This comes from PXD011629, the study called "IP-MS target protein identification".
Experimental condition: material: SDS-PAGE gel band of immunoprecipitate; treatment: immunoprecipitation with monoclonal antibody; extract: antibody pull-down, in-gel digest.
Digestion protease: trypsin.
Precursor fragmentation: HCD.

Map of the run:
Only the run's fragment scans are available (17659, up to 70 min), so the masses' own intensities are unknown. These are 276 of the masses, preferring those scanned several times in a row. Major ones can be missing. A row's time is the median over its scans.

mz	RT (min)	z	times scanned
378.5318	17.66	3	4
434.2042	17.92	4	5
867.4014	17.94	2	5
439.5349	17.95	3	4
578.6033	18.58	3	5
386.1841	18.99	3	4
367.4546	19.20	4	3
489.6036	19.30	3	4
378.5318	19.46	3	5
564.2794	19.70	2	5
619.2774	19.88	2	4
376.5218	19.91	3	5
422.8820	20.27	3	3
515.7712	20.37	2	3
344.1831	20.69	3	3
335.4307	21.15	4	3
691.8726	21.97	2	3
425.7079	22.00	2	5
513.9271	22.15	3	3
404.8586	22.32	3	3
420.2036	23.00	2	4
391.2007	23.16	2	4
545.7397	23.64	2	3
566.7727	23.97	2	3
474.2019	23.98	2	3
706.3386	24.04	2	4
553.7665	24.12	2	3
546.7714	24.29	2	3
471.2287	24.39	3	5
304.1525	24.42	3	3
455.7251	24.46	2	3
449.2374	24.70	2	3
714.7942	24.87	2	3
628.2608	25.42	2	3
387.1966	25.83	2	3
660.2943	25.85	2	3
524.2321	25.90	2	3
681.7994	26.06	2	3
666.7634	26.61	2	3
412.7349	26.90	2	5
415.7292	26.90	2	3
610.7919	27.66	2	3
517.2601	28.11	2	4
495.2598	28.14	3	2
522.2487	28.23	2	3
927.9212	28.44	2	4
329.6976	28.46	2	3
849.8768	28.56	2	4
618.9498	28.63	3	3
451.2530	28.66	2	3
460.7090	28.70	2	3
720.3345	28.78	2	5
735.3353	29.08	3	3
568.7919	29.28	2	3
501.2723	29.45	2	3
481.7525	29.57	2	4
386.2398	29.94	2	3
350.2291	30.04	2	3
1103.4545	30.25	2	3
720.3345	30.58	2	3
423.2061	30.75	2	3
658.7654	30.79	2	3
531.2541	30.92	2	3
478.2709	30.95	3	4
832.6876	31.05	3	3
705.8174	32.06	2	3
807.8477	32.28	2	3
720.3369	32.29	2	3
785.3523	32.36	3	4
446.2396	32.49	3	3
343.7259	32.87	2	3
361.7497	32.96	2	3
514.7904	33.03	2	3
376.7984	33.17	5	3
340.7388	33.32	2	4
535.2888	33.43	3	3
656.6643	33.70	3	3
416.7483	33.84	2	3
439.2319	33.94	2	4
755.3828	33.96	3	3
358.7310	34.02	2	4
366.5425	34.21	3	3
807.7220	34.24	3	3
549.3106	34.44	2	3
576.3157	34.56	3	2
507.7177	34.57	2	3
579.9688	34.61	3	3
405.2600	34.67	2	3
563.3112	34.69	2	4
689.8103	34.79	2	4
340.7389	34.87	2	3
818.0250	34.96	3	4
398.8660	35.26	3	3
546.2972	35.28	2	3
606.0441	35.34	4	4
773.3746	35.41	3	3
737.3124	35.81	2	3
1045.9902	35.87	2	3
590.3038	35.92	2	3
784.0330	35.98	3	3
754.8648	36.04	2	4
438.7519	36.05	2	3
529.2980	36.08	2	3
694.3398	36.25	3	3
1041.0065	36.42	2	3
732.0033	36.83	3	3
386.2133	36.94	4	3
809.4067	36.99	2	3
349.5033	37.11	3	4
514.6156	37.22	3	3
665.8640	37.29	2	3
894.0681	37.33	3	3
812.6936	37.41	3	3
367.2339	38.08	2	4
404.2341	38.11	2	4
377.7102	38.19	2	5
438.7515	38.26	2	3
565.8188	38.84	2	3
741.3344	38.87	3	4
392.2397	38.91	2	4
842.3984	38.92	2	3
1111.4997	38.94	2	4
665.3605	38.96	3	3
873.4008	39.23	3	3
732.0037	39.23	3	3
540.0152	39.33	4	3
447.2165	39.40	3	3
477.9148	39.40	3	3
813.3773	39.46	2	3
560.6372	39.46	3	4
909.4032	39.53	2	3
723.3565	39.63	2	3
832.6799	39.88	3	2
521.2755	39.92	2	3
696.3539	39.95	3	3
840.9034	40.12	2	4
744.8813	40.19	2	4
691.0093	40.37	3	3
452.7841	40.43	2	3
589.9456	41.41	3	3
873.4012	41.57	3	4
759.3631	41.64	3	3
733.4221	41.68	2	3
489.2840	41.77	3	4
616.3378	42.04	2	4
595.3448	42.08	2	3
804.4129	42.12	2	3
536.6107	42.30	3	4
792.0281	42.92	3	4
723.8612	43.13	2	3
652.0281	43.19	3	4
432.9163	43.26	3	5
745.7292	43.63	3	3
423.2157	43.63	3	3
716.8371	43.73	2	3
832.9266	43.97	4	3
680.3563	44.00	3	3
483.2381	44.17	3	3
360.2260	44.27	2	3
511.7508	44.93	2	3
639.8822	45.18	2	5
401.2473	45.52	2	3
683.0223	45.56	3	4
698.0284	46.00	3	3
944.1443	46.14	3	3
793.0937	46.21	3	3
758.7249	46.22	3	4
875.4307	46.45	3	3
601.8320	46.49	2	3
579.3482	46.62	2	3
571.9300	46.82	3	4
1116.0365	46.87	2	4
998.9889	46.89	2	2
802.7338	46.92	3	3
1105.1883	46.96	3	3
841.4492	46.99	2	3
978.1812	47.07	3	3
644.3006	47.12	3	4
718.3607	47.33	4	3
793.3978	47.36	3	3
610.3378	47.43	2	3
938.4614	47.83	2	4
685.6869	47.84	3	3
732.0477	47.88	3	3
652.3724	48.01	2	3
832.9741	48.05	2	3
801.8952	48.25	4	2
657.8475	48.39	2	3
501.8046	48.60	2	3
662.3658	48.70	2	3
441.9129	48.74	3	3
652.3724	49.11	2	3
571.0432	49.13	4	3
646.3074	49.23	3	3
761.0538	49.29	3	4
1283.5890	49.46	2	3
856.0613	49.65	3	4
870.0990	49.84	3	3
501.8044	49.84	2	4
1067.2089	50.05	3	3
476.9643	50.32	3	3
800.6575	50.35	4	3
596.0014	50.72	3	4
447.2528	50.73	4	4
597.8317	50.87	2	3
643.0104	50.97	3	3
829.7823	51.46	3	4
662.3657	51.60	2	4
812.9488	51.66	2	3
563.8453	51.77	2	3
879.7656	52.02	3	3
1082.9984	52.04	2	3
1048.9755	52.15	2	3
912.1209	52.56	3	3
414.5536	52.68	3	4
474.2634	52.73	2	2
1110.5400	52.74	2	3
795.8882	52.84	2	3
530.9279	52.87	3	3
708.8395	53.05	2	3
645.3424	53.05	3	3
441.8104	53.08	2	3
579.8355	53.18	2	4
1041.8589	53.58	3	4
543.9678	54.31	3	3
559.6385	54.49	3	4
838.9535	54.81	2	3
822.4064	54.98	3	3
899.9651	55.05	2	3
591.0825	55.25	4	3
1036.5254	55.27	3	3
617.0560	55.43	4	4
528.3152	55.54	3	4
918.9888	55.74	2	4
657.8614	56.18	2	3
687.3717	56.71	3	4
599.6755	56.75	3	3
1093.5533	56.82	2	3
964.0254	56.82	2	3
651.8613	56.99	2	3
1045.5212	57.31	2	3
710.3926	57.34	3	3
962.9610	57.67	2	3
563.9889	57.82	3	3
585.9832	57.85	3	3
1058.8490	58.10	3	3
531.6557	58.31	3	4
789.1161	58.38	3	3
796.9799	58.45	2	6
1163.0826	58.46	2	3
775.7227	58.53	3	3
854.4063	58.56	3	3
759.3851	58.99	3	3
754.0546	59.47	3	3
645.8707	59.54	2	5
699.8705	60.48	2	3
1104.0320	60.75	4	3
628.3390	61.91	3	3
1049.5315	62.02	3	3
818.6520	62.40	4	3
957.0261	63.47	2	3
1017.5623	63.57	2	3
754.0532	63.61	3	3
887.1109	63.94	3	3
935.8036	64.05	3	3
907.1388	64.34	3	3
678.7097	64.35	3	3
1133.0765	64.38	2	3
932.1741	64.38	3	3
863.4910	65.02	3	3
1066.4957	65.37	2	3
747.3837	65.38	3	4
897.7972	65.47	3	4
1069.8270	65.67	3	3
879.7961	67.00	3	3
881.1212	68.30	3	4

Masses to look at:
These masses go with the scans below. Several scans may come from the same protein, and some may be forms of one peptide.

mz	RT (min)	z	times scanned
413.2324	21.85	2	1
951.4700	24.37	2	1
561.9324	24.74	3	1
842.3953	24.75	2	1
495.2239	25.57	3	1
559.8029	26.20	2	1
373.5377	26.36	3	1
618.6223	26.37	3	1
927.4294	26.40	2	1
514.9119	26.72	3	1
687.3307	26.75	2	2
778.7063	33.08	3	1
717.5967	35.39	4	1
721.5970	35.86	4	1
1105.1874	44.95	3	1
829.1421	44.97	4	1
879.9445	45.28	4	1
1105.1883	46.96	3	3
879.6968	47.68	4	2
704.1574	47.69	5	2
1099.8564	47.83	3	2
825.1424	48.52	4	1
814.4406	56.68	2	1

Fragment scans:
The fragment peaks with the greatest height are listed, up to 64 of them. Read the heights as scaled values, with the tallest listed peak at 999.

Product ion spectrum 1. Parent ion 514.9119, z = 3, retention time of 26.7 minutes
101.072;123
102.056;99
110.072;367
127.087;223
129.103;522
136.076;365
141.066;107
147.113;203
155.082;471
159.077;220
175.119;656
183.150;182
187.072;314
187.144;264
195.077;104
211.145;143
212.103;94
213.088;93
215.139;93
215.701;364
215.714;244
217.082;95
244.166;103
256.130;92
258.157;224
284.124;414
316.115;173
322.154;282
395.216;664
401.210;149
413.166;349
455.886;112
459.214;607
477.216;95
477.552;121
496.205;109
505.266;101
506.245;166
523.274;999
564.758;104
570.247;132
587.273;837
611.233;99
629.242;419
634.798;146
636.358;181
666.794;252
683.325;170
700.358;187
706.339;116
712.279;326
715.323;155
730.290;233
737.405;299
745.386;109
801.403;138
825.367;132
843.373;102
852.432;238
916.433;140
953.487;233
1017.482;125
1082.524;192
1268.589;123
Fragment ions:
mz,ion
175.12,y1
322.15,y2
459.21,y3
587.27,y4
700.36,y5
801.40,y6
401.21,y6^2+
916.43,y7
1017.48,y8
666.79,y11^2+
715.32,y12^2+
477.22,y12^3+
211.15,b2
843.37,b8
258.16,y2-CH4SO
395.22,y3-CH4SO
523.27,y4-CH4SO
570.25,y4-NH3
636.36,y5-CH4SO
683.33,y5-NH3
737.41,y6-CH4SO
852.43,y7-CH4SO
953.49,y8-CH4SO
1082.52,y9-CH4SO
564.76,y9-H2O^2+
1268.59,y11-CH4SO
634.80,y11-CH4SO^2+
825.37,b8-H2O
183.15,a2
284.12,int. PGE
316.12,int. GEE
413.17,int. PGEE
629.24,int. PGEETD
101.07,Imm-Q
102.06,Imm-E
110.07,Imm-H
477.55,y12^3+ 13C
Interpretation: IPGEETDTIQHM[+15.9949]R
Estimated probability: 99%

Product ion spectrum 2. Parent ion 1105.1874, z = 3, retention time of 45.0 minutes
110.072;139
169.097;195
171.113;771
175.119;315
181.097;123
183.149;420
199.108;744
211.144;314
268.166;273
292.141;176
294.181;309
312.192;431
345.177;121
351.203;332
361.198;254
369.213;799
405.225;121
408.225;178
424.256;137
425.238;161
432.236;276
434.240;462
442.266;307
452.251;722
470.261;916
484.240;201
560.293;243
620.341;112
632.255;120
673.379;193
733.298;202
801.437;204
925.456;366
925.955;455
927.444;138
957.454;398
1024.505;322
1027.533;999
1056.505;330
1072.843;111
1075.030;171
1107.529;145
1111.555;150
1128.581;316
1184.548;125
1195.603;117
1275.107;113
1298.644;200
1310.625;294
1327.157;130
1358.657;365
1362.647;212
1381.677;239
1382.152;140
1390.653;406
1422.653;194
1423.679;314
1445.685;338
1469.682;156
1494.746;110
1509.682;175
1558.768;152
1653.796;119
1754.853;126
Fragment ions:
mz,ion
175.12,y1
361.20,y2
432.24,y3
560.29,y4
673.38,y5
801.44,y6
1027.53,y8
1128.58,y9
1509.68,y12
957.45,y16^2+
1056.51,y18^2+
1422.65,y25^2+
199.11,b2
312.19,b3
369.21,b4
470.26,b5
1111.56,y9-NH3
1390.65,y25-CH4SO^2+
181.10,b2-H2O
294.18,b3-H2O
351.20,b4-H2O
452.25,b5-H2O
620.34,b7-H2O
1184.55,b12-H2O
171.11,a2
442.27,a5
169.10,int. PA
183.15,int. PI-CO
211.14,int. PI
268.17,int. PIG
292.14,int. PGH
405.23,int. PGHI
632.26,int. PAM[+15.9949]NMA
110.07,Imm-H
Interpretation: TPIGTPAM[+15.9949]NMATPTPGHIMSM[+31.9898]TPEQLQAWR
Estimated probability: 25%
Close rivals: TPIGTPAMNM[+15.9949]ATPTPGHIM[+31.9898]SMTPEQLQAWR (20%); TPIGTPAM[+15.9949]NMATPTPGHIM[+31.9898]SMTPEQLQAWR (20%); TPLGTPAM[+15.9949]NMATPTPGHLM[+31.9898]SMTPEQLQAWR (20%)

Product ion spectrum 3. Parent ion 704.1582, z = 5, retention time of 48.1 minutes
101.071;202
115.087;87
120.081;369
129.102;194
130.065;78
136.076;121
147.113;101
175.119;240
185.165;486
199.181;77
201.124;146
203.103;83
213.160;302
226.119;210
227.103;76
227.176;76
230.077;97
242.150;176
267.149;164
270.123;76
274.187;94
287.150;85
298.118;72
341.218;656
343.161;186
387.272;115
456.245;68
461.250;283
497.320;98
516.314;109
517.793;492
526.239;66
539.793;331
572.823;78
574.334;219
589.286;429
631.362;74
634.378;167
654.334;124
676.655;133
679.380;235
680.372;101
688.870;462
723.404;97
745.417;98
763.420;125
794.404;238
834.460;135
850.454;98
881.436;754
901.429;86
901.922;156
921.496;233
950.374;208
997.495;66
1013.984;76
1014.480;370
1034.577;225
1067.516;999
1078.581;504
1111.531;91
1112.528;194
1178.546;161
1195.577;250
Fragment ions:
mz,ion
147.11,y1
341.22,y3
497.32,y4
634.38,y5
763.42,y6
834.46,y7
1078.58,y9
539.79,y9^2+
901.92,y15^2+
1014.48,y17^2+
676.66,y17^3+
654.33,b6
850.45,b8
921.50,b9
461.25,b9^2+
1034.58,b10
517.79,b10^2+
574.33,b11^2+
631.36,b12^2+
688.87,b13^2+
745.42,b14^2+
129.10,y1-H2O
199.18,int. LL-CO
226.12,int. PQ
227.18,int. LL
230.08,int. ND
343.16,int. LND
456.25,int. LLND
526.24,int. PGYHA
101.07,Imm-Q
120.08,Imm-F
136.08,Imm-Y
Interpretation: KPGYHAPVALLNDIPQSTEQ[+0.9840]YDPFAEHRPPK
Estimated probability: 40%
Close rivals: KPGYHAPVALLNDIPQ[+0.9840]STEQYDPFAEHRPPK (30%); KPGYHAPVALLNDIPQSTEQYDPFAEHRPPK at M+1 (25%)

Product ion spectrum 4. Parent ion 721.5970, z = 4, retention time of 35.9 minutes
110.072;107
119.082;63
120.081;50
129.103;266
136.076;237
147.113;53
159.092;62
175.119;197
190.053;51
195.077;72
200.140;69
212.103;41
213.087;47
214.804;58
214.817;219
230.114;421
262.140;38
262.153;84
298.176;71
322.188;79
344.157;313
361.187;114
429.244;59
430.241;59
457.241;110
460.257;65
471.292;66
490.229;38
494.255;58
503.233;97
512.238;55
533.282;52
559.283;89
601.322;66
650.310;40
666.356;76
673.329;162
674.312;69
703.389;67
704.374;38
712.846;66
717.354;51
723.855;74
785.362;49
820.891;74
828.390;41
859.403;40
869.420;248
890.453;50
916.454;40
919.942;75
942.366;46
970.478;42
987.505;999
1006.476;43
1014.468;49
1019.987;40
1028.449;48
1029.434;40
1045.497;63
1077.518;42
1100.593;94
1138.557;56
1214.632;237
Fragment ions:
mz,ion
175.12,y1
430.24,y4
559.28,y5
674.31,y6
673.33,y11^2+
723.86,y12^2+
820.89,y14^2+
869.42,y15^2+
919.94,y16^2+
1019.99,y18^2+
717.35,b6
916.45,b8
1045.50,b9
828.39,b7-NH3
987.51,b18-H2O^2+
298.18,int. PSL
110.07,Imm-H
159.09,Imm-W
Interpretation: KLSSWDQAETPGHTPSLRW[+31.9898]DETPGR
Estimated probability: 80%
Close rivals: something else (20%)

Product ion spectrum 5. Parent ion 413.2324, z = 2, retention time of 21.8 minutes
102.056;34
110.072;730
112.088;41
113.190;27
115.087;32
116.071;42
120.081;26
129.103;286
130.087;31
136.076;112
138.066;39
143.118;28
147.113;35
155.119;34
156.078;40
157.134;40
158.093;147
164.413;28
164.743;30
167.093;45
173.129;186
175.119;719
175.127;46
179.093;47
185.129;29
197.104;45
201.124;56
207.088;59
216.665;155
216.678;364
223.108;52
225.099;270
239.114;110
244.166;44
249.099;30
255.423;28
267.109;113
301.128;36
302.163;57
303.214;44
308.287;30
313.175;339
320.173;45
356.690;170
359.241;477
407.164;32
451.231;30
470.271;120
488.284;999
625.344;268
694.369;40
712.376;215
Fragment ions:
mz,ion
175.12,y1
359.24,y3
488.28,y4
625.34,y5
313.18,y5^2+
712.38,y6
356.69,y6^2+
201.12,b2
158.09,y1-NH3
470.27,y4-H2O
694.37,y6-H2O
320.17,b3-H2O
173.13,a2
157.13,int. AL-CO
185.13,int. AL
197.10,int. SH-CO
207.09,int. SH-H2O
225.10,int. SH
239.11,int. HE-CO
249.10,int. HE-H2O
267.11,int. HE
451.23,int. HEAL
102.06,Imm-E
110.07,Imm-H
112.09,Imm-R-NH3
Interpretation: LSHEALR
Estimated probability: 95%

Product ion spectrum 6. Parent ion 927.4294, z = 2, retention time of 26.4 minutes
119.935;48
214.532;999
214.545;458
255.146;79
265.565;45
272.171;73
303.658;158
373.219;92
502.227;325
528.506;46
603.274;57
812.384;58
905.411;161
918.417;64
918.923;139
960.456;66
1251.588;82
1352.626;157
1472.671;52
Fragment ions:
mz,ion
272.17,y2
373.22,y3
960.46,y9
1251.59,y12
1352.63,y13
812.38,y15^2+
502.23,b4
603.27,b5
255.15,y2-NH3
918.42,precursor-H2O^2+
918.92,precursor-NH3^2+
Interpretation: TERDTPGHGSGWAETPR
Estimated probability: 90%

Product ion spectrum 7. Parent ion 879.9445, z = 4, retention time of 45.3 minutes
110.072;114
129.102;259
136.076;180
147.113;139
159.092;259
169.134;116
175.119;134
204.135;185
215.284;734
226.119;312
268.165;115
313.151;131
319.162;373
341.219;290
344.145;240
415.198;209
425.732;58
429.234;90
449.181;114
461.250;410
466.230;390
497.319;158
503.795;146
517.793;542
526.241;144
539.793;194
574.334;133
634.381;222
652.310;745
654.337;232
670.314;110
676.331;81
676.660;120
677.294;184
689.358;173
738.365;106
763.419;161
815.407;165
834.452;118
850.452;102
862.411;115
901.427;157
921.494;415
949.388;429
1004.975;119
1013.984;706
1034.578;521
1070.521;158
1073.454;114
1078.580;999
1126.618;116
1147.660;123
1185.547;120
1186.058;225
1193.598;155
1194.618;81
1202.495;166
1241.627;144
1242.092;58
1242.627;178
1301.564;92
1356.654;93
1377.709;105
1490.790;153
Fragment ions:
mz,ion
147.11,y1
341.22,y3
497.32,y4
634.38,y5
763.42,y6
834.45,y7
1078.58,y9
539.79,y9^2+
1193.60,y10
1356.65,y11
901.43,y15^2+
1013.98,y17^2+
676.33,y17^3+
1070.52,y18^2+
1185.55,y20^2+
1242.09,y21^2+
654.34,b6
850.45,b8
425.73,b8^2+
921.49,b9
461.25,b9^2+
1034.58,b10
517.79,b10^2+
1147.66,b11
574.33,b11^2+
1377.71,b13
689.36,b13^2+
1490.79,b14
129.10,y1-H2O
670.31,y11-NH3^2+
1004.98,y17-H2O^2+
319.16,b6-NH3^2+
226.12,int. PQ
268.17,int. APV
313.15,int. PQS
344.15,int. LN[+0.9840]D
526.24,int. PGYHA
738.37,int. PFAEHR
110.07,Imm-H
136.08,Imm-Y
676.66,y17^3+ 13C
1186.06,y20^2+ 13C
Interpretation: KPGYHAPVALLN[+0.9840]DIPQSTEQYDPFAEHRPPK
Estimated probability: 95%

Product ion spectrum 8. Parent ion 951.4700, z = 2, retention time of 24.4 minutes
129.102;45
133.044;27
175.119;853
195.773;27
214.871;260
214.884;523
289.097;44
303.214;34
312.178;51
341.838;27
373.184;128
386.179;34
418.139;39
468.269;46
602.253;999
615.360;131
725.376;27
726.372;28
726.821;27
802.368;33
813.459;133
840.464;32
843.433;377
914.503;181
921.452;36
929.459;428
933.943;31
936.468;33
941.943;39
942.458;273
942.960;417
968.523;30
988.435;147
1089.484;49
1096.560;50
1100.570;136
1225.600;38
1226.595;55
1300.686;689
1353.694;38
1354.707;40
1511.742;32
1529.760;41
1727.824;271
Fragment ions:
mz,ion
175.12,y1
303.21,y2
615.36,y6
813.46,y8
914.50,y9
1100.57,y11
1300.69,y13
1529.76,y16
843.43,y17^2+
373.18,b3
602.25,b6
802.37,b8
988.44,b10
1089.48,b11
1727.82,b18
1511.74,y16-H2O
942.46,precursor-H2O^2+
942.96,precursor-NH3^2+
386.18,int. DRGG
Interpretation: TDRGGDSIGETPTPGASKR
Estimated probability: 99%

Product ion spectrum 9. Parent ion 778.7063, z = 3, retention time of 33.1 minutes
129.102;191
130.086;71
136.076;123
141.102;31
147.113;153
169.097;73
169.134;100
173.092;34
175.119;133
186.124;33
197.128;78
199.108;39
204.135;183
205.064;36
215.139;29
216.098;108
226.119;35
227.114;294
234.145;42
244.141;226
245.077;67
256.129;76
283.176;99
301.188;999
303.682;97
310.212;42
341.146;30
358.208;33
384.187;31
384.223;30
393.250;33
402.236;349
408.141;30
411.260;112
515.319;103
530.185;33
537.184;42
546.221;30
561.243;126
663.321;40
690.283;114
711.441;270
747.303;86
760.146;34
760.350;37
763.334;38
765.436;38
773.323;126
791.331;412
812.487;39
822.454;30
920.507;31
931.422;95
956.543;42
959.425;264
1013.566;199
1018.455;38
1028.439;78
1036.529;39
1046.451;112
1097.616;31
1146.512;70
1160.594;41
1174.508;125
Fragment ions:
mz,ion
147.11,y1
204.14,y2
301.19,y3
402.24,y4
515.32,y5
711.44,y7
812.49,y8
956.54,y10
1013.57,y11
1160.59,y12
244.14,b2
561.24,b4
690.28,b5
791.33,b6
959.43,b8
1046.45,b9
1174.51,b10
129.10,y1-H2O
130.09,y1-NH3
186.12,y2-H2O
283.18,y3-H2O
384.22,y4-H2O
227.11,b2-NH3
773.32,b6-H2O
1028.44,b9-H2O
763.33,a6
931.42,a8
1018.46,a9
1146.51,a10
141.10,int. PA-CO
169.10,int. PA
169.13,int. PV-CO
197.13,int. PV
199.11,int. TP
205.06,int. M[+15.9949]G
215.14,int. LT
216.10,int. SQ
245.08,int. DE
256.13,int. PAS
310.21,int. PVL
384.19,int. PASQ
411.26,int. TPVL
Interpretation: SRW[+15.9949]DETPASQM[+15.9949]GGSTPVLTPGK
Estimated probability: 75%
Close rivals: something else (25%)

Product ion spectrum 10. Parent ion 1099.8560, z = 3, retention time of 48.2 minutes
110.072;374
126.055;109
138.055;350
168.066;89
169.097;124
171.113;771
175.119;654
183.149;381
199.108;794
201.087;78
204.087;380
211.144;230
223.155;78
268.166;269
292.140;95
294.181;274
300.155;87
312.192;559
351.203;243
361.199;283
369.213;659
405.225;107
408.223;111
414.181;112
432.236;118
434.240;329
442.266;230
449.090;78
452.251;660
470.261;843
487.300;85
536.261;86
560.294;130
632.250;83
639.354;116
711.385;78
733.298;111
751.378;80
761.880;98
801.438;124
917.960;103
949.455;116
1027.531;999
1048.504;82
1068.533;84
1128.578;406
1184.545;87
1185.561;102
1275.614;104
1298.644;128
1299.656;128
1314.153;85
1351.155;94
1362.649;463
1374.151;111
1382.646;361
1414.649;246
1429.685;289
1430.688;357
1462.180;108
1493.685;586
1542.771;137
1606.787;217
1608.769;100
Fragment ions:
mz,ion
175.12,y1
361.20,y2
432.24,y3
560.29,y4
801.44,y6
1027.53,y8
1128.58,y9
1275.61,y10
1362.65,y11
1493.69,y12
949.46,y16^2+
1048.50,y18^2+
1414.65,y25^2+
199.11,b2
312.19,b3
369.21,b4
470.26,b5
1184.55,b23^2+
1298.64,y11-CH4SO
1429.69,y12-CH4SO
1542.77,y13-CH4SO
294.18,b3-H2O
351.20,b4-H2O
452.25,b5-H2O
751.38,b8-H2O
1382.65,b14-H2O
171.11,a2
442.27,a5
169.10,int. PA
183.15,int. PI-CO
211.14,int. PI
268.17,int. PIG
292.14,int. PGH
300.16,int. TPT
405.23,int. PGHI
414.18,int. PAMN
536.26,int. PGHIM
632.25,int. PAMNM[+15.9949]A
110.07,Imm-H
1299.66,y11-CH4SO 13C
1430.69,y12-CH4SO 13C
Interpretation: TPIGTPAMNM[+15.9949]ATPTPGHIMSM[+15.9949]TPEQLQAWR
Estimated probability: 40%
Close rivals: TPIGTPAM[+15.9949]NMATPTPGHIMSM[+15.9949]TPEQLQAWR (30%); TPLGTPAM[+15.9949]NMATPTPGHLMSM[+15.9949]TPEQLQAWR (30%)

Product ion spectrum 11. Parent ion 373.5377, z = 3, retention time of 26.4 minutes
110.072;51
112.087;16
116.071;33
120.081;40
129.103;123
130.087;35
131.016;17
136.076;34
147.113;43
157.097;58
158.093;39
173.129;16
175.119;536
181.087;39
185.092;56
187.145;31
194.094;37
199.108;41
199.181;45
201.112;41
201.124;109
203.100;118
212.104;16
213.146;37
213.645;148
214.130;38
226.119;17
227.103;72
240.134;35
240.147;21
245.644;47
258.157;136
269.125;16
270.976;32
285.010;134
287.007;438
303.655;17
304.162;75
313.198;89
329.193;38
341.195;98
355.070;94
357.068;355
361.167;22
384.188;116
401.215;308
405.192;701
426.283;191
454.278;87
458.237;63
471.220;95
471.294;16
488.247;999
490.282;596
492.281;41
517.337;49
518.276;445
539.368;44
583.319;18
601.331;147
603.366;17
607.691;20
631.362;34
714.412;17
Fragment ions:
mz,ion
175.12,y1
304.16,y2
401.22,y3
201.11,y3^2+
488.25,y4
601.33,y5
714.41,y6
258.16,b2
405.19,b3
203.10,b3^2+
518.28,b4
631.36,b5
158.09,y1-NH3
384.19,y3-NH3
471.22,y4-NH3
583.32,y5-H2O
240.15,b2-H2O
341.20,b3-CH4SO
194.09,b3-H2O^2+
454.28,b4-CH4SO
490.28,a4
603.37,a5
157.10,int. SP-CO
173.13,int. IS-CO
185.09,int. SP
199.11,int. PE-CO
201.12,int. IS
227.10,int. PE
112.09,Imm-R-NH3
Interpretation: RTM[+15.9949]IISPER
Estimated probability: 99%

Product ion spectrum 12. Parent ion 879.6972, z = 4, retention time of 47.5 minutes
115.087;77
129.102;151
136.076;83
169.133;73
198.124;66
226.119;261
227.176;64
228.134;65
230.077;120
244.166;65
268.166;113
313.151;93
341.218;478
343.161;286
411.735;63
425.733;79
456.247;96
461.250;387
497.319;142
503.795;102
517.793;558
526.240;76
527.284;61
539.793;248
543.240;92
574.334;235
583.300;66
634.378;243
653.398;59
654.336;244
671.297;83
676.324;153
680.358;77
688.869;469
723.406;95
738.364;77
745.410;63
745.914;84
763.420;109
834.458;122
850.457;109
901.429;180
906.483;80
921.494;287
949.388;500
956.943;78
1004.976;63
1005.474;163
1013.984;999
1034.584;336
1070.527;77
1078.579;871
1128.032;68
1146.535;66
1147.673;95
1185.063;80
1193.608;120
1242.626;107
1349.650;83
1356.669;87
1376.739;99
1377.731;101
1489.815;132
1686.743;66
Against scan 7, this peptide measures about 0.99 Da lighter. Recurring here: that scan's y9, y9^2+, y10, y11, y15^2+, y17^2+, y17^3+ and y18^2+. Shifted by that mass, divided by the ion's charge: scan 7's b13 to 1376.74, b13^2+ to 688.87, b14 to 1489.82, y20^2+ to 1185.06.
Fragment ions:
mz,ion
244.17,y2
341.22,y3
497.32,y4
634.38,y5
763.42,y6
834.46,y7
1078.58,y9
539.79,y9^2+
1193.61,y10
1356.67,y11
901.43,y15^2+
1013.98,y17^2+
676.32,y17^3+
1070.53,y18^2+
1128.03,y19^2+
1185.06,y20^2+
583.30,b5
654.34,b6
850.46,b8
425.73,b8^2+
921.49,b9
461.25,b9^2+
1034.58,b10
517.79,b10^2+
574.33,b11^2+
1376.74,b13
688.87,b13^2+
1489.82,b14
745.41,b14^2+
129.10,y1-H2O
956.94,y16-NH3^2+
1004.98,y17-H2O^2+
1005.47,y17-NH3^2+
680.36,b13-NH3^2+
198.12,int. PQ-CO
226.12,int. PQ
227.18,int. LL
228.13,int. LN
230.08,int. ND
268.17,int. APV
313.15,int. PQS
343.16,int. LND
456.25,int. LLND
526.24,int. PGYHA
543.24,int. PQSTE
671.30,int. PQSTEQ
738.36,int. PFAEHR
136.08,Imm-Y
745.91,b14^2+ 13C
1377.73,b13 13C
Interpretation: KPGYHAPVALLNDIPQSTEQYDPFAEHRPPK
Estimated probability: 99%

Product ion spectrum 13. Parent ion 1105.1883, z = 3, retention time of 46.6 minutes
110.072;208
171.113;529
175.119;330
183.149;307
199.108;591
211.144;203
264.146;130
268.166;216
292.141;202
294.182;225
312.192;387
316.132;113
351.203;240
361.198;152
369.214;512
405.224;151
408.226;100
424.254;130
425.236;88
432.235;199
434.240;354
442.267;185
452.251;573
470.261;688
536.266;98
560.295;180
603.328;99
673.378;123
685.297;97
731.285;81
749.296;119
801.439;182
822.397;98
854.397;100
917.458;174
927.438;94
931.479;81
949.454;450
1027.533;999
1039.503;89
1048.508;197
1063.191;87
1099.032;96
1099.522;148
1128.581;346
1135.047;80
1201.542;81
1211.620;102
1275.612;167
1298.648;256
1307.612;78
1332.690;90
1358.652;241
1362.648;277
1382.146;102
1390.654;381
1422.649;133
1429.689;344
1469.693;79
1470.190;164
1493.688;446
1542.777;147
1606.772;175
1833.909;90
Fragment ions:
mz,ion
175.12,y1
361.20,y2
432.24,y3
560.30,y4
673.38,y5
801.44,y6
1027.53,y8
1128.58,y9
1275.61,y10
1362.65,y11
1493.69,y12
1606.77,y13
949.45,y16^2+
1048.51,y18^2+
1099.03,y19^2+
1422.65,y25^2+
199.11,b2
312.19,b3
369.21,b4
470.26,b5
854.40,b17^2+
1211.62,y10-CH4SO
1298.65,y11-CH4SO
1429.69,y12-CH4SO
1542.78,y13-CH4SO
1833.91,y16-CH4SO
917.46,y16-CH4SO^2+
1039.50,y18-H2O^2+
1390.65,y25-CH4SO^2+
294.18,b3-H2O
351.20,b4-H2O
452.25,b5-H2O
171.11,a2
442.27,a5
1099.52,precursor-NH3^3+
183.15,int. PI-CO
211.14,int. PI
268.17,int. PIG
292.14,int. PGH
405.22,int. PGHI
536.27,int. PGHIM
603.33,int. PTPGHI
110.07,Imm-H
Interpretation: TPIGTPAM[+31.9898]NMATPTPGHIMSM[+15.9949]TPEQLQAWR
Estimated probability: 30%
Close rivals: TPLGTPAM[+31.9898]NMATPTPGHLMSM[+15.9949]TPEQLQAWR (30%); TPIGTPAMNM[+31.9898]ATPTPGHIMSM[+15.9949]TPEQLQAWR (20%)

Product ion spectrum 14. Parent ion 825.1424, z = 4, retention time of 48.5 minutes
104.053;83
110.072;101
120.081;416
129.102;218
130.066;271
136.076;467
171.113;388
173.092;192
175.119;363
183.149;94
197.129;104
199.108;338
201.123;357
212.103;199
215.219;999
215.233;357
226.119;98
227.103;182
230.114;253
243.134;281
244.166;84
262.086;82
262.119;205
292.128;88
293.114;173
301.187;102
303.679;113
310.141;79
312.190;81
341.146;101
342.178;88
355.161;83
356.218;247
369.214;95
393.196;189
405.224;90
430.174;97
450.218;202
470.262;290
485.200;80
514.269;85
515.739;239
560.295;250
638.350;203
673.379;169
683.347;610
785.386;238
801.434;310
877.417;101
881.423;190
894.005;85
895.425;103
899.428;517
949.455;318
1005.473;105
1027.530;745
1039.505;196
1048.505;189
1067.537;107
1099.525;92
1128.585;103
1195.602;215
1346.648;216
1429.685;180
Fragment ions:
mz,ion
175.12,y1
560.30,y4
673.38,y5
801.43,y6
1027.53,y8
514.27,y8^2+
1128.59,y9
1346.65,y11
949.46,y16^2+
1048.51,y18^2+
199.11,b2
312.19,b3
369.21,b4
470.26,b5
638.35,b7
785.39,b8
899.43,b9
1429.69,y12-CH4SO
1039.51,y18-H2O^2+
881.42,b9-H2O
171.11,a2
355.16,int. PEQ
405.22,int. PGHI
430.17,int. PAM[+15.9949]N
104.05,Imm-M
110.07,Imm-H
Interpretation: TPIGTPAM[+15.9949]NMATPTPGHIM[+15.9949]SMTPEQLQAWR
Estimated probability: 45%
Close rivals: TPLGTPAM[+15.9949]NMATPTPGHLM[+15.9949]SMTPEQLQAWR (45%)

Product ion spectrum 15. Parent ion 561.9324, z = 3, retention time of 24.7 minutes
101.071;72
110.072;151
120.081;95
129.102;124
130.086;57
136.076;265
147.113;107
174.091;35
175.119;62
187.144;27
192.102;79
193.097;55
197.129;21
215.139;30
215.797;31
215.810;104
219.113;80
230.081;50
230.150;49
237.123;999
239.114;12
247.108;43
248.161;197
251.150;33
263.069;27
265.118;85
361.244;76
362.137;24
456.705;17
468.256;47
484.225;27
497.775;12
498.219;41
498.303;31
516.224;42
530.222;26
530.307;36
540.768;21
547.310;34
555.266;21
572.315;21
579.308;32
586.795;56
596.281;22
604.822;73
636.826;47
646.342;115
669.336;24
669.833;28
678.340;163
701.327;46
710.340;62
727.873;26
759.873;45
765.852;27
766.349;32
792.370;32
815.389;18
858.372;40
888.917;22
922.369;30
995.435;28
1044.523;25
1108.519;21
Fragment ions:
mz,ion
147.11,y1
248.16,y2
361.24,y3
498.30,y4
579.31,y9^2+
636.83,y10^2+
710.34,y11^2+
265.12,b2
129.10,y1-H2O
130.09,y1-NH3
230.15,y2-H2O
547.31,y9-CH4SO^2+
604.82,y10-CH4SO^2+
678.34,y11-CH4SO^2+
247.11,b2-H2O
237.12,a2
187.14,int. LT-CO
197.13,int. LT-H2O
215.14,int. LT
251.15,int. HL
263.07,int. M[+15.9949]D
362.14,int. M[+15.9949]DV
101.07,Imm-Q
110.07,Imm-H
136.08,Imm-Y
Interpretation: TYM[+15.9949]DVM[+15.9949]REQHLTK
Estimated probability: 99%

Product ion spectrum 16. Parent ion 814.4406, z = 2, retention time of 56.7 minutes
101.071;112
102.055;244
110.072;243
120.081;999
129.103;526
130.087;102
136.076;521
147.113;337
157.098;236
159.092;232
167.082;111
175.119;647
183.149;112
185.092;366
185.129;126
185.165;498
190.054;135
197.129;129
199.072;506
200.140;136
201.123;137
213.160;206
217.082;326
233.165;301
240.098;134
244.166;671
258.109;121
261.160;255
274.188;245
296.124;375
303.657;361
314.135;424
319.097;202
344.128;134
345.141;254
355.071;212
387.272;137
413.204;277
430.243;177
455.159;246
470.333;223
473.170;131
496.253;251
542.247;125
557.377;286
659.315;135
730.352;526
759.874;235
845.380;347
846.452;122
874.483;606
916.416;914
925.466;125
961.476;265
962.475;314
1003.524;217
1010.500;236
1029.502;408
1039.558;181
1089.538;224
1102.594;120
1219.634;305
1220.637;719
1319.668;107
Fragment ions:
mz,ion
147.11,y1
244.17,y2
430.24,y3
874.48,y7
1003.52,y8
1102.59,y9
213.16,b2
129.10,y1-H2O
130.09,y1-NH3
185.17,a2
296.12,int. PSE-H2O
314.14,int. PSE
413.20,int. VPSE
542.25,int. PSEVE
102.06,Imm-E
120.08,Imm-F
159.09,Imm-W
Interpretation: IVPSEVEPFLSWPK
Estimated probability: 99%

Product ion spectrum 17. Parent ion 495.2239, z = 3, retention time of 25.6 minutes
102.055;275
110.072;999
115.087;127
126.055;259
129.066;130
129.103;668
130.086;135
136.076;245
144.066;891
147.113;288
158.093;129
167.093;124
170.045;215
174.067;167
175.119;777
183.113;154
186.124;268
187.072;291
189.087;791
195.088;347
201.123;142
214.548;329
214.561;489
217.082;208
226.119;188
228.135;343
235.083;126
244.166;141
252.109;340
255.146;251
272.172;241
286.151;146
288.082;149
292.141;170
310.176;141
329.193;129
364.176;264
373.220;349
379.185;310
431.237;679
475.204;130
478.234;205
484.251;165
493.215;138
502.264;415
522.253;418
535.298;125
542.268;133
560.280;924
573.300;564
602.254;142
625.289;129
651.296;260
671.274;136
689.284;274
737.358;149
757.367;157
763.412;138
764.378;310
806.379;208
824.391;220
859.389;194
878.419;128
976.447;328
Fragment ions:
mz,ion
175.12,y1
272.17,y2
373.22,y3
502.26,y4
573.30,y5
976.45,y9
217.08,b2
158.09,y1-NH3
255.15,y2-NH3
484.25,y4-H2O
757.37,y6-H2O
379.19,y6-H2O^2+
625.29,y12-H2O^2+
189.09,a2
252.11,int. GHG
292.14,int. PGH
493.22,int. PGHGSG
102.06,Imm-E
110.07,Imm-H
Interpretation: DTPGHGSGW[+15.9949]AETPR
Estimated probability: 60%
Close rivals: DTP[+15.9949]GHGSGWAETPR (10%); something else (30%)

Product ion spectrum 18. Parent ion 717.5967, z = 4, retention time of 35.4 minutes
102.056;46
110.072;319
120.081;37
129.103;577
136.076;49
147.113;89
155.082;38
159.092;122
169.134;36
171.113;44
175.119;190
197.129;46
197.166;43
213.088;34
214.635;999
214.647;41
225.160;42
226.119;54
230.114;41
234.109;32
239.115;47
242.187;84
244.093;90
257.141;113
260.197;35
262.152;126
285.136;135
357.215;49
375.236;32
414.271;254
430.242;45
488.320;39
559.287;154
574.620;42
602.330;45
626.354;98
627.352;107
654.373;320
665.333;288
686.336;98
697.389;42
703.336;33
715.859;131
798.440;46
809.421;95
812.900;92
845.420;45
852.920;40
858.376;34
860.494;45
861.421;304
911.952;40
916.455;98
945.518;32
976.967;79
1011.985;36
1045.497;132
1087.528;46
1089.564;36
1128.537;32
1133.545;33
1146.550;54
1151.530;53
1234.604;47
Fragment ions:
mz,ion
175.12,y1
430.24,y4
559.29,y5
665.33,y11^2+
715.86,y12^2+
812.90,y14^2+
861.42,y15^2+
574.62,y15^3+
911.95,y16^2+
1011.99,y18^2+
1133.55,y20^2+
242.19,b2
602.33,b5
845.42,b7
916.46,b8
1045.50,b9
1146.55,b10
858.38,y7-H2O
852.92,y15-NH3^2+
225.16,b2-NH3
1128.54,b10-H2O
102.06,Imm-E
110.07,Imm-H
159.09,Imm-W
Interpretation: KLSSWDQAETPGHTPSLRW[+15.9949]DETPGR
Estimated probability: 70%
Close rivals: something else (30%)

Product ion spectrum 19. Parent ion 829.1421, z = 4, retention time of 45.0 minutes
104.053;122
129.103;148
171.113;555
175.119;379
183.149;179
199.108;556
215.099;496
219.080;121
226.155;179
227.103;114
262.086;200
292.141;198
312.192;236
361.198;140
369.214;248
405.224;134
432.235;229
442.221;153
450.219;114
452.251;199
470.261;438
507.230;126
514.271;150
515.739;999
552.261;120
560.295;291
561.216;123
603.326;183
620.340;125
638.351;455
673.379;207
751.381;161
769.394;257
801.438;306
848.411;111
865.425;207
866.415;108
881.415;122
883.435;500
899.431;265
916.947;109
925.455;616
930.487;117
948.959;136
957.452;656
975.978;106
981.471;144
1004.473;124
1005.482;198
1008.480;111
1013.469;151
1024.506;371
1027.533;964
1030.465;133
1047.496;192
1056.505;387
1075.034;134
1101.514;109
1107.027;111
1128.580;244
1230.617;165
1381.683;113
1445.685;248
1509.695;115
Fragment ions:
mz,ion
175.12,y1
361.20,y2
432.24,y3
560.30,y4
673.38,y5
801.44,y6
930.49,y7
1027.53,y8
514.27,y8^2+
1128.58,y9
1509.70,y12
957.45,y16^2+
1056.51,y18^2+
1107.03,y19^2+
199.11,b2
312.19,b3
369.21,b4
470.26,b5
638.35,b7
769.39,b8
883.44,b9
1030.47,b10
1101.51,b11
1047.50,y18-H2O^2+
452.25,b5-H2O
620.34,b7-H2O
751.38,b8-H2O
865.43,b9-H2O
866.42,b9-NH3
171.11,a2
219.08,int. M[+15.9949]A
227.10,int. PE
262.09,int. NM[+15.9949]
292.14,int. PGH
405.22,int. PGHI
561.22,int. PAMNM[+15.9949]
603.33,int. PTPGHI
104.05,Imm-M
Interpretation: TPIGTPAMNM[+15.9949]ATPTPGHIMSM[+31.9898]TPEQLQAWR
Estimated probability: 40%
Close rivals: TPIGTPAMNM[+15.9949]ATPTPGHIM[+31.9898]SMTPEQLQAWR (25%); TPLGTPAMNM[+15.9949]ATPTPGHLM[+31.9898]SMTPEQLQAWR (25%); something else (10%)

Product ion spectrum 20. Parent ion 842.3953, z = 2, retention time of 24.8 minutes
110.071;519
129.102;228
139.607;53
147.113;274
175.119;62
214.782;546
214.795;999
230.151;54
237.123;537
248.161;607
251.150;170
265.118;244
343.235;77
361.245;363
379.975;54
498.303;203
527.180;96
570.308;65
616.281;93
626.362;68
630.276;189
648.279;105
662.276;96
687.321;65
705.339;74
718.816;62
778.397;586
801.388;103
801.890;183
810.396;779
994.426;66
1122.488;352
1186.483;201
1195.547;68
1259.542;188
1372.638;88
The same neutral mass as scan 15, in a different charge state and at about the same time. The peaks in common include that scan's b2, y1, y2, y3 and y4.
Fragment ions:
mz,ion
147.11,y1
248.16,y2
361.25,y3
498.30,y4
626.36,y5
265.12,b2
527.18,b4
1186.48,b9
662.28,b10^2+
718.82,b11^2+
129.10,y1-H2O
230.15,y2-H2O
343.24,y3-H2O
570.31,y9-H2O^2+
994.43,b8-CH4SO
1122.49,b9-CH4SO
1259.54,b10-CH4SO
1372.64,b11-CH4SO
237.12,a2
810.40,precursor-CH4SO^2+
251.15,int. HL
110.07,Imm-H
Interpretation: TYM[+15.9949]DVM[+15.9949]REQHLTK
Estimated probability: 99%

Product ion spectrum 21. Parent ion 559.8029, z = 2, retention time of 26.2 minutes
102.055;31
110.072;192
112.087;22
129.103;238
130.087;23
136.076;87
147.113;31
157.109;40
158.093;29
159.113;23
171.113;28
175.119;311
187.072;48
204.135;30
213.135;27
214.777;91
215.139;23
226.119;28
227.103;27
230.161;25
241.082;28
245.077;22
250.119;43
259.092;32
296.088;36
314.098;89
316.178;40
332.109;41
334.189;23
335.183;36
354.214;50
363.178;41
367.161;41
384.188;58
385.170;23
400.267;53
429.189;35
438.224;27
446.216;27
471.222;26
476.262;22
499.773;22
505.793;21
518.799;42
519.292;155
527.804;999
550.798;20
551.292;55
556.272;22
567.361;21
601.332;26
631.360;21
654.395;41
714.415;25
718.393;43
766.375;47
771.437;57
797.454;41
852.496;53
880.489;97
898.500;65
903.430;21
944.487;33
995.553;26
Same neutral mass as scan 11, in a different charge state and at about the same time. Recurring here: that scan's b5, y1, y5 and y6.
Fragment ions:
mz,ion
175.12,y1
601.33,y5
714.42,y6
631.36,b5
718.39,b6
944.49,b8
157.11,y1-H2O
158.09,y1-NH3
384.19,y3-NH3
471.22,y4-NH3
797.45,y7-CH4SO
898.50,y8-CH4SO
567.36,b5-CH4SO
654.40,b6-CH4SO
880.49,b8-CH4SO
230.16,a2
527.80,precursor-CH4SO^2+
550.80,precursor-H2O^2+
551.29,precursor-NH3^2+
102.06,Imm-E
112.09,Imm-R-NH3
Interpretation: RTM[+15.9949]IISPER
Estimated probability: 99%

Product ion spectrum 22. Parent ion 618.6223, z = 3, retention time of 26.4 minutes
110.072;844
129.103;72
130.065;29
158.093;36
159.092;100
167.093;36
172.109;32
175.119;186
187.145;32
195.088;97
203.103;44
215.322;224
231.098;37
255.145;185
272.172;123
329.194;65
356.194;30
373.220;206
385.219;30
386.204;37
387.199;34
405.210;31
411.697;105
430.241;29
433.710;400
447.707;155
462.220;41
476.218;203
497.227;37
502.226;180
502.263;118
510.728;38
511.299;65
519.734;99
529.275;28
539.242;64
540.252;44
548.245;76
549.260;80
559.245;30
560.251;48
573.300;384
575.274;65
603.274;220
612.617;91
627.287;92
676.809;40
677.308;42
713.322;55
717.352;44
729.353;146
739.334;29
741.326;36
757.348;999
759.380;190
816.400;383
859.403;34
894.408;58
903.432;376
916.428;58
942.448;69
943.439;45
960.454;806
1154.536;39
Same neutral mass as scan 6, at another charge and at about the same time. The peaks in common include that scan's b4, b5, y2, y3 and y9.
Fragment ions:
mz,ion
175.12,y1
272.17,y2
373.22,y3
502.26,y4
573.30,y5
759.38,y6
816.40,y7
903.43,y8
960.45,y9
549.26,y10^2+
1154.54,y11
231.10,b2
387.20,b3
502.23,b4
603.27,b5
757.35,b7
894.41,b8
447.71,b8^2+
476.22,b9^2+
519.73,b10^2+
548.25,b11^2+
676.81,b13^2+
741.33,b14^2+
158.09,y1-NH3
255.15,y2-NH3
356.19,y3-NH3
942.45,y9-H2O
540.25,y10-H2O^2+
739.33,b7-H2O
510.73,b10-H2O^2+
539.24,b11-H2O^2+
203.10,a2
729.35,a7
612.62,precursor-H2O^3+
167.09,int. GH-CO
195.09,int. GH
110.07,Imm-H
159.09,Imm-W
677.31,b13^2+ 13C
Interpretation: TERDTPGHGSGWAETPR
Estimated probability: 99%

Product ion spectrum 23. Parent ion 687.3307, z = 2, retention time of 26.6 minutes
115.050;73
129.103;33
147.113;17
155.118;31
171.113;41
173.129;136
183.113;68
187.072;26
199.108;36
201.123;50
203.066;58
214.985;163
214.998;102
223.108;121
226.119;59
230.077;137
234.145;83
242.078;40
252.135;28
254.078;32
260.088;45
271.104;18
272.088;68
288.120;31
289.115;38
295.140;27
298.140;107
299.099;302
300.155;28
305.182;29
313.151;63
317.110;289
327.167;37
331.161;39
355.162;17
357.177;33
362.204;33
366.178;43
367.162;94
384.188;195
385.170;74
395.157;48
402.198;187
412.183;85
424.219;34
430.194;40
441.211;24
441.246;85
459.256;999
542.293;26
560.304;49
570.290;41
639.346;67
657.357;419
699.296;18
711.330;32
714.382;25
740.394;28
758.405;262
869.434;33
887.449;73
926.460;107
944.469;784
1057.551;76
Fragment ions:
mz,ion
147.11,y1
234.15,y2
305.18,y3
362.20,y4
459.26,y5
560.30,y6
657.36,y7
758.41,y8
887.45,y9
944.47,y10
1057.55,y11
115.05,b2
230.08,b3
317.11,b4
430.19,b5
129.10,y1-H2O
441.25,y5-H2O
542.29,y6-H2O
639.35,y7-H2O
740.39,y8-H2O
869.43,y9-H2O
926.46,y10-H2O
299.10,b4-H2O
412.18,b5-H2O
699.30,b8-H2O
289.12,a4
402.20,a5
171.11,int. IG
173.13,int. SI-CO
183.11,int. SI-H2O
187.07,int. GE
199.11,int. TP
201.12,int. SI
203.07,int. DS
226.12,int. PGA
242.08,int. GDS-H2O
260.09,int. GDS
288.12,int. GET
300.16,int. IGE
313.15,int. PGAS
327.17,int. TPGA
385.17,int. GETP
424.22,int. PTPGA
Interpretation: GGDSIGETPTPGASK
Estimated probability: 99%

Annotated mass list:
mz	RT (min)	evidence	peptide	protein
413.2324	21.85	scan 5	LSHEALR	CPT1A
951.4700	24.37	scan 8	TDRGGDSIGETPTPGASKR	SF3B1
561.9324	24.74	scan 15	TYM[+15.9949]DVM[+15.9949]REQHLTK	SF3B1
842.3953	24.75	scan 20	TYM[+15.9949]DVM[+15.9949]REQHLTK	SF3B1
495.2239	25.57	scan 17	DTPGHGSGW[+15.9949]AETPR (uncertain)	SF3B1, if the peptide is right
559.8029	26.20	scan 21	RTM[+15.9949]IISPER	SF3B1
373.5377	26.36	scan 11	RTM[+15.9949]IISPER	SF3B1
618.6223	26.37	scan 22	TERDTPGHGSGWAETPR	SF3B1
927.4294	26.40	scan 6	TERDTPGHGSGWAETPR	SF3B1
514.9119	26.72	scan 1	IPGEETDTIQHM[+15.9949]R	CPT1A
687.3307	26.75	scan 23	GGDSIGETPTPGASK	SF3B1
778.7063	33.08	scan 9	SRW[+15.9949]DETPASQM[+15.9949]GGSTPVLTPGK (uncertain)	SF3B1, if the peptide is right
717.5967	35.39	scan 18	KLSSWDQAETPGHTPSLRW[+15.9949]DETPGR (uncertain)	SF3B1, if the peptide is right
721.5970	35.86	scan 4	KLSSWDQAETPGHTPSLRW[+31.9898]DETPGR (uncertain)	SF3B1, if the peptide is right
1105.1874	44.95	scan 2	TPIGTPAM[+15.9949]NMATPTPGHIMSM[+31.9898]TPEQLQAWR (site uncertain)	SF3B1
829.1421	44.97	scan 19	TPIGTPAMNM[+15.9949]ATPTPGHIMSM[+31.9898]TPEQLQAWR (site uncertain)	SF3B1
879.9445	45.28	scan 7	KPGYHAPVALLN[+0.9840]DIPQSTEQYDPFAEHRPPK	SF3B1
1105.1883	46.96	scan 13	TPIGTPAM[+31.9898]NMATPTPGHIMSM[+15.9949]TPEQLQAWR (site uncertain)	SF3B1
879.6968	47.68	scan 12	KPGYHAPVALLNDIPQSTEQYDPFAEHRPPK	SF3B1
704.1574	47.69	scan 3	KPGYHAPVALLNDIPQSTEQ[+0.9840]YDPFAEHRPPK (modification uncertain)	SF3B1
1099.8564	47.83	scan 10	TPIGTPAMNM[+15.9949]ATPTPGHIMSM[+15.9949]TPEQLQAWR (site uncertain)	SF3B1
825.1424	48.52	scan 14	TPIGTPAM[+15.9949]NMATPTPGHIM[+15.9949]SMTPEQLQAWR (I or L uncertain)	SF3B1
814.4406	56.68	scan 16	IVPSEVEPFLSWPK	SLC38A5

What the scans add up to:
- Scans 1 and 5: 2 peptides of Carnitine O-palmitoyltransferase 1, liver isoform (CPT1A, P50416, Homo sapiens). These scans cover residues 23-29 and 317-329 of its 773 residues.
- Scans 2, 3, 6, 7, 8, 10, 11, 12, 13, 14, 15, 19, 20, 21, 22 and 23: 7 peptides of Splicing factor 3B subunit 1 (SF3B1, O75533, Homo sapiens). These scans cover residues 81-111, 124-132, 151-163, 299-334 and 358-387 of its 1304 residues. Scans 4, 9, 17 and 18 may belong here too.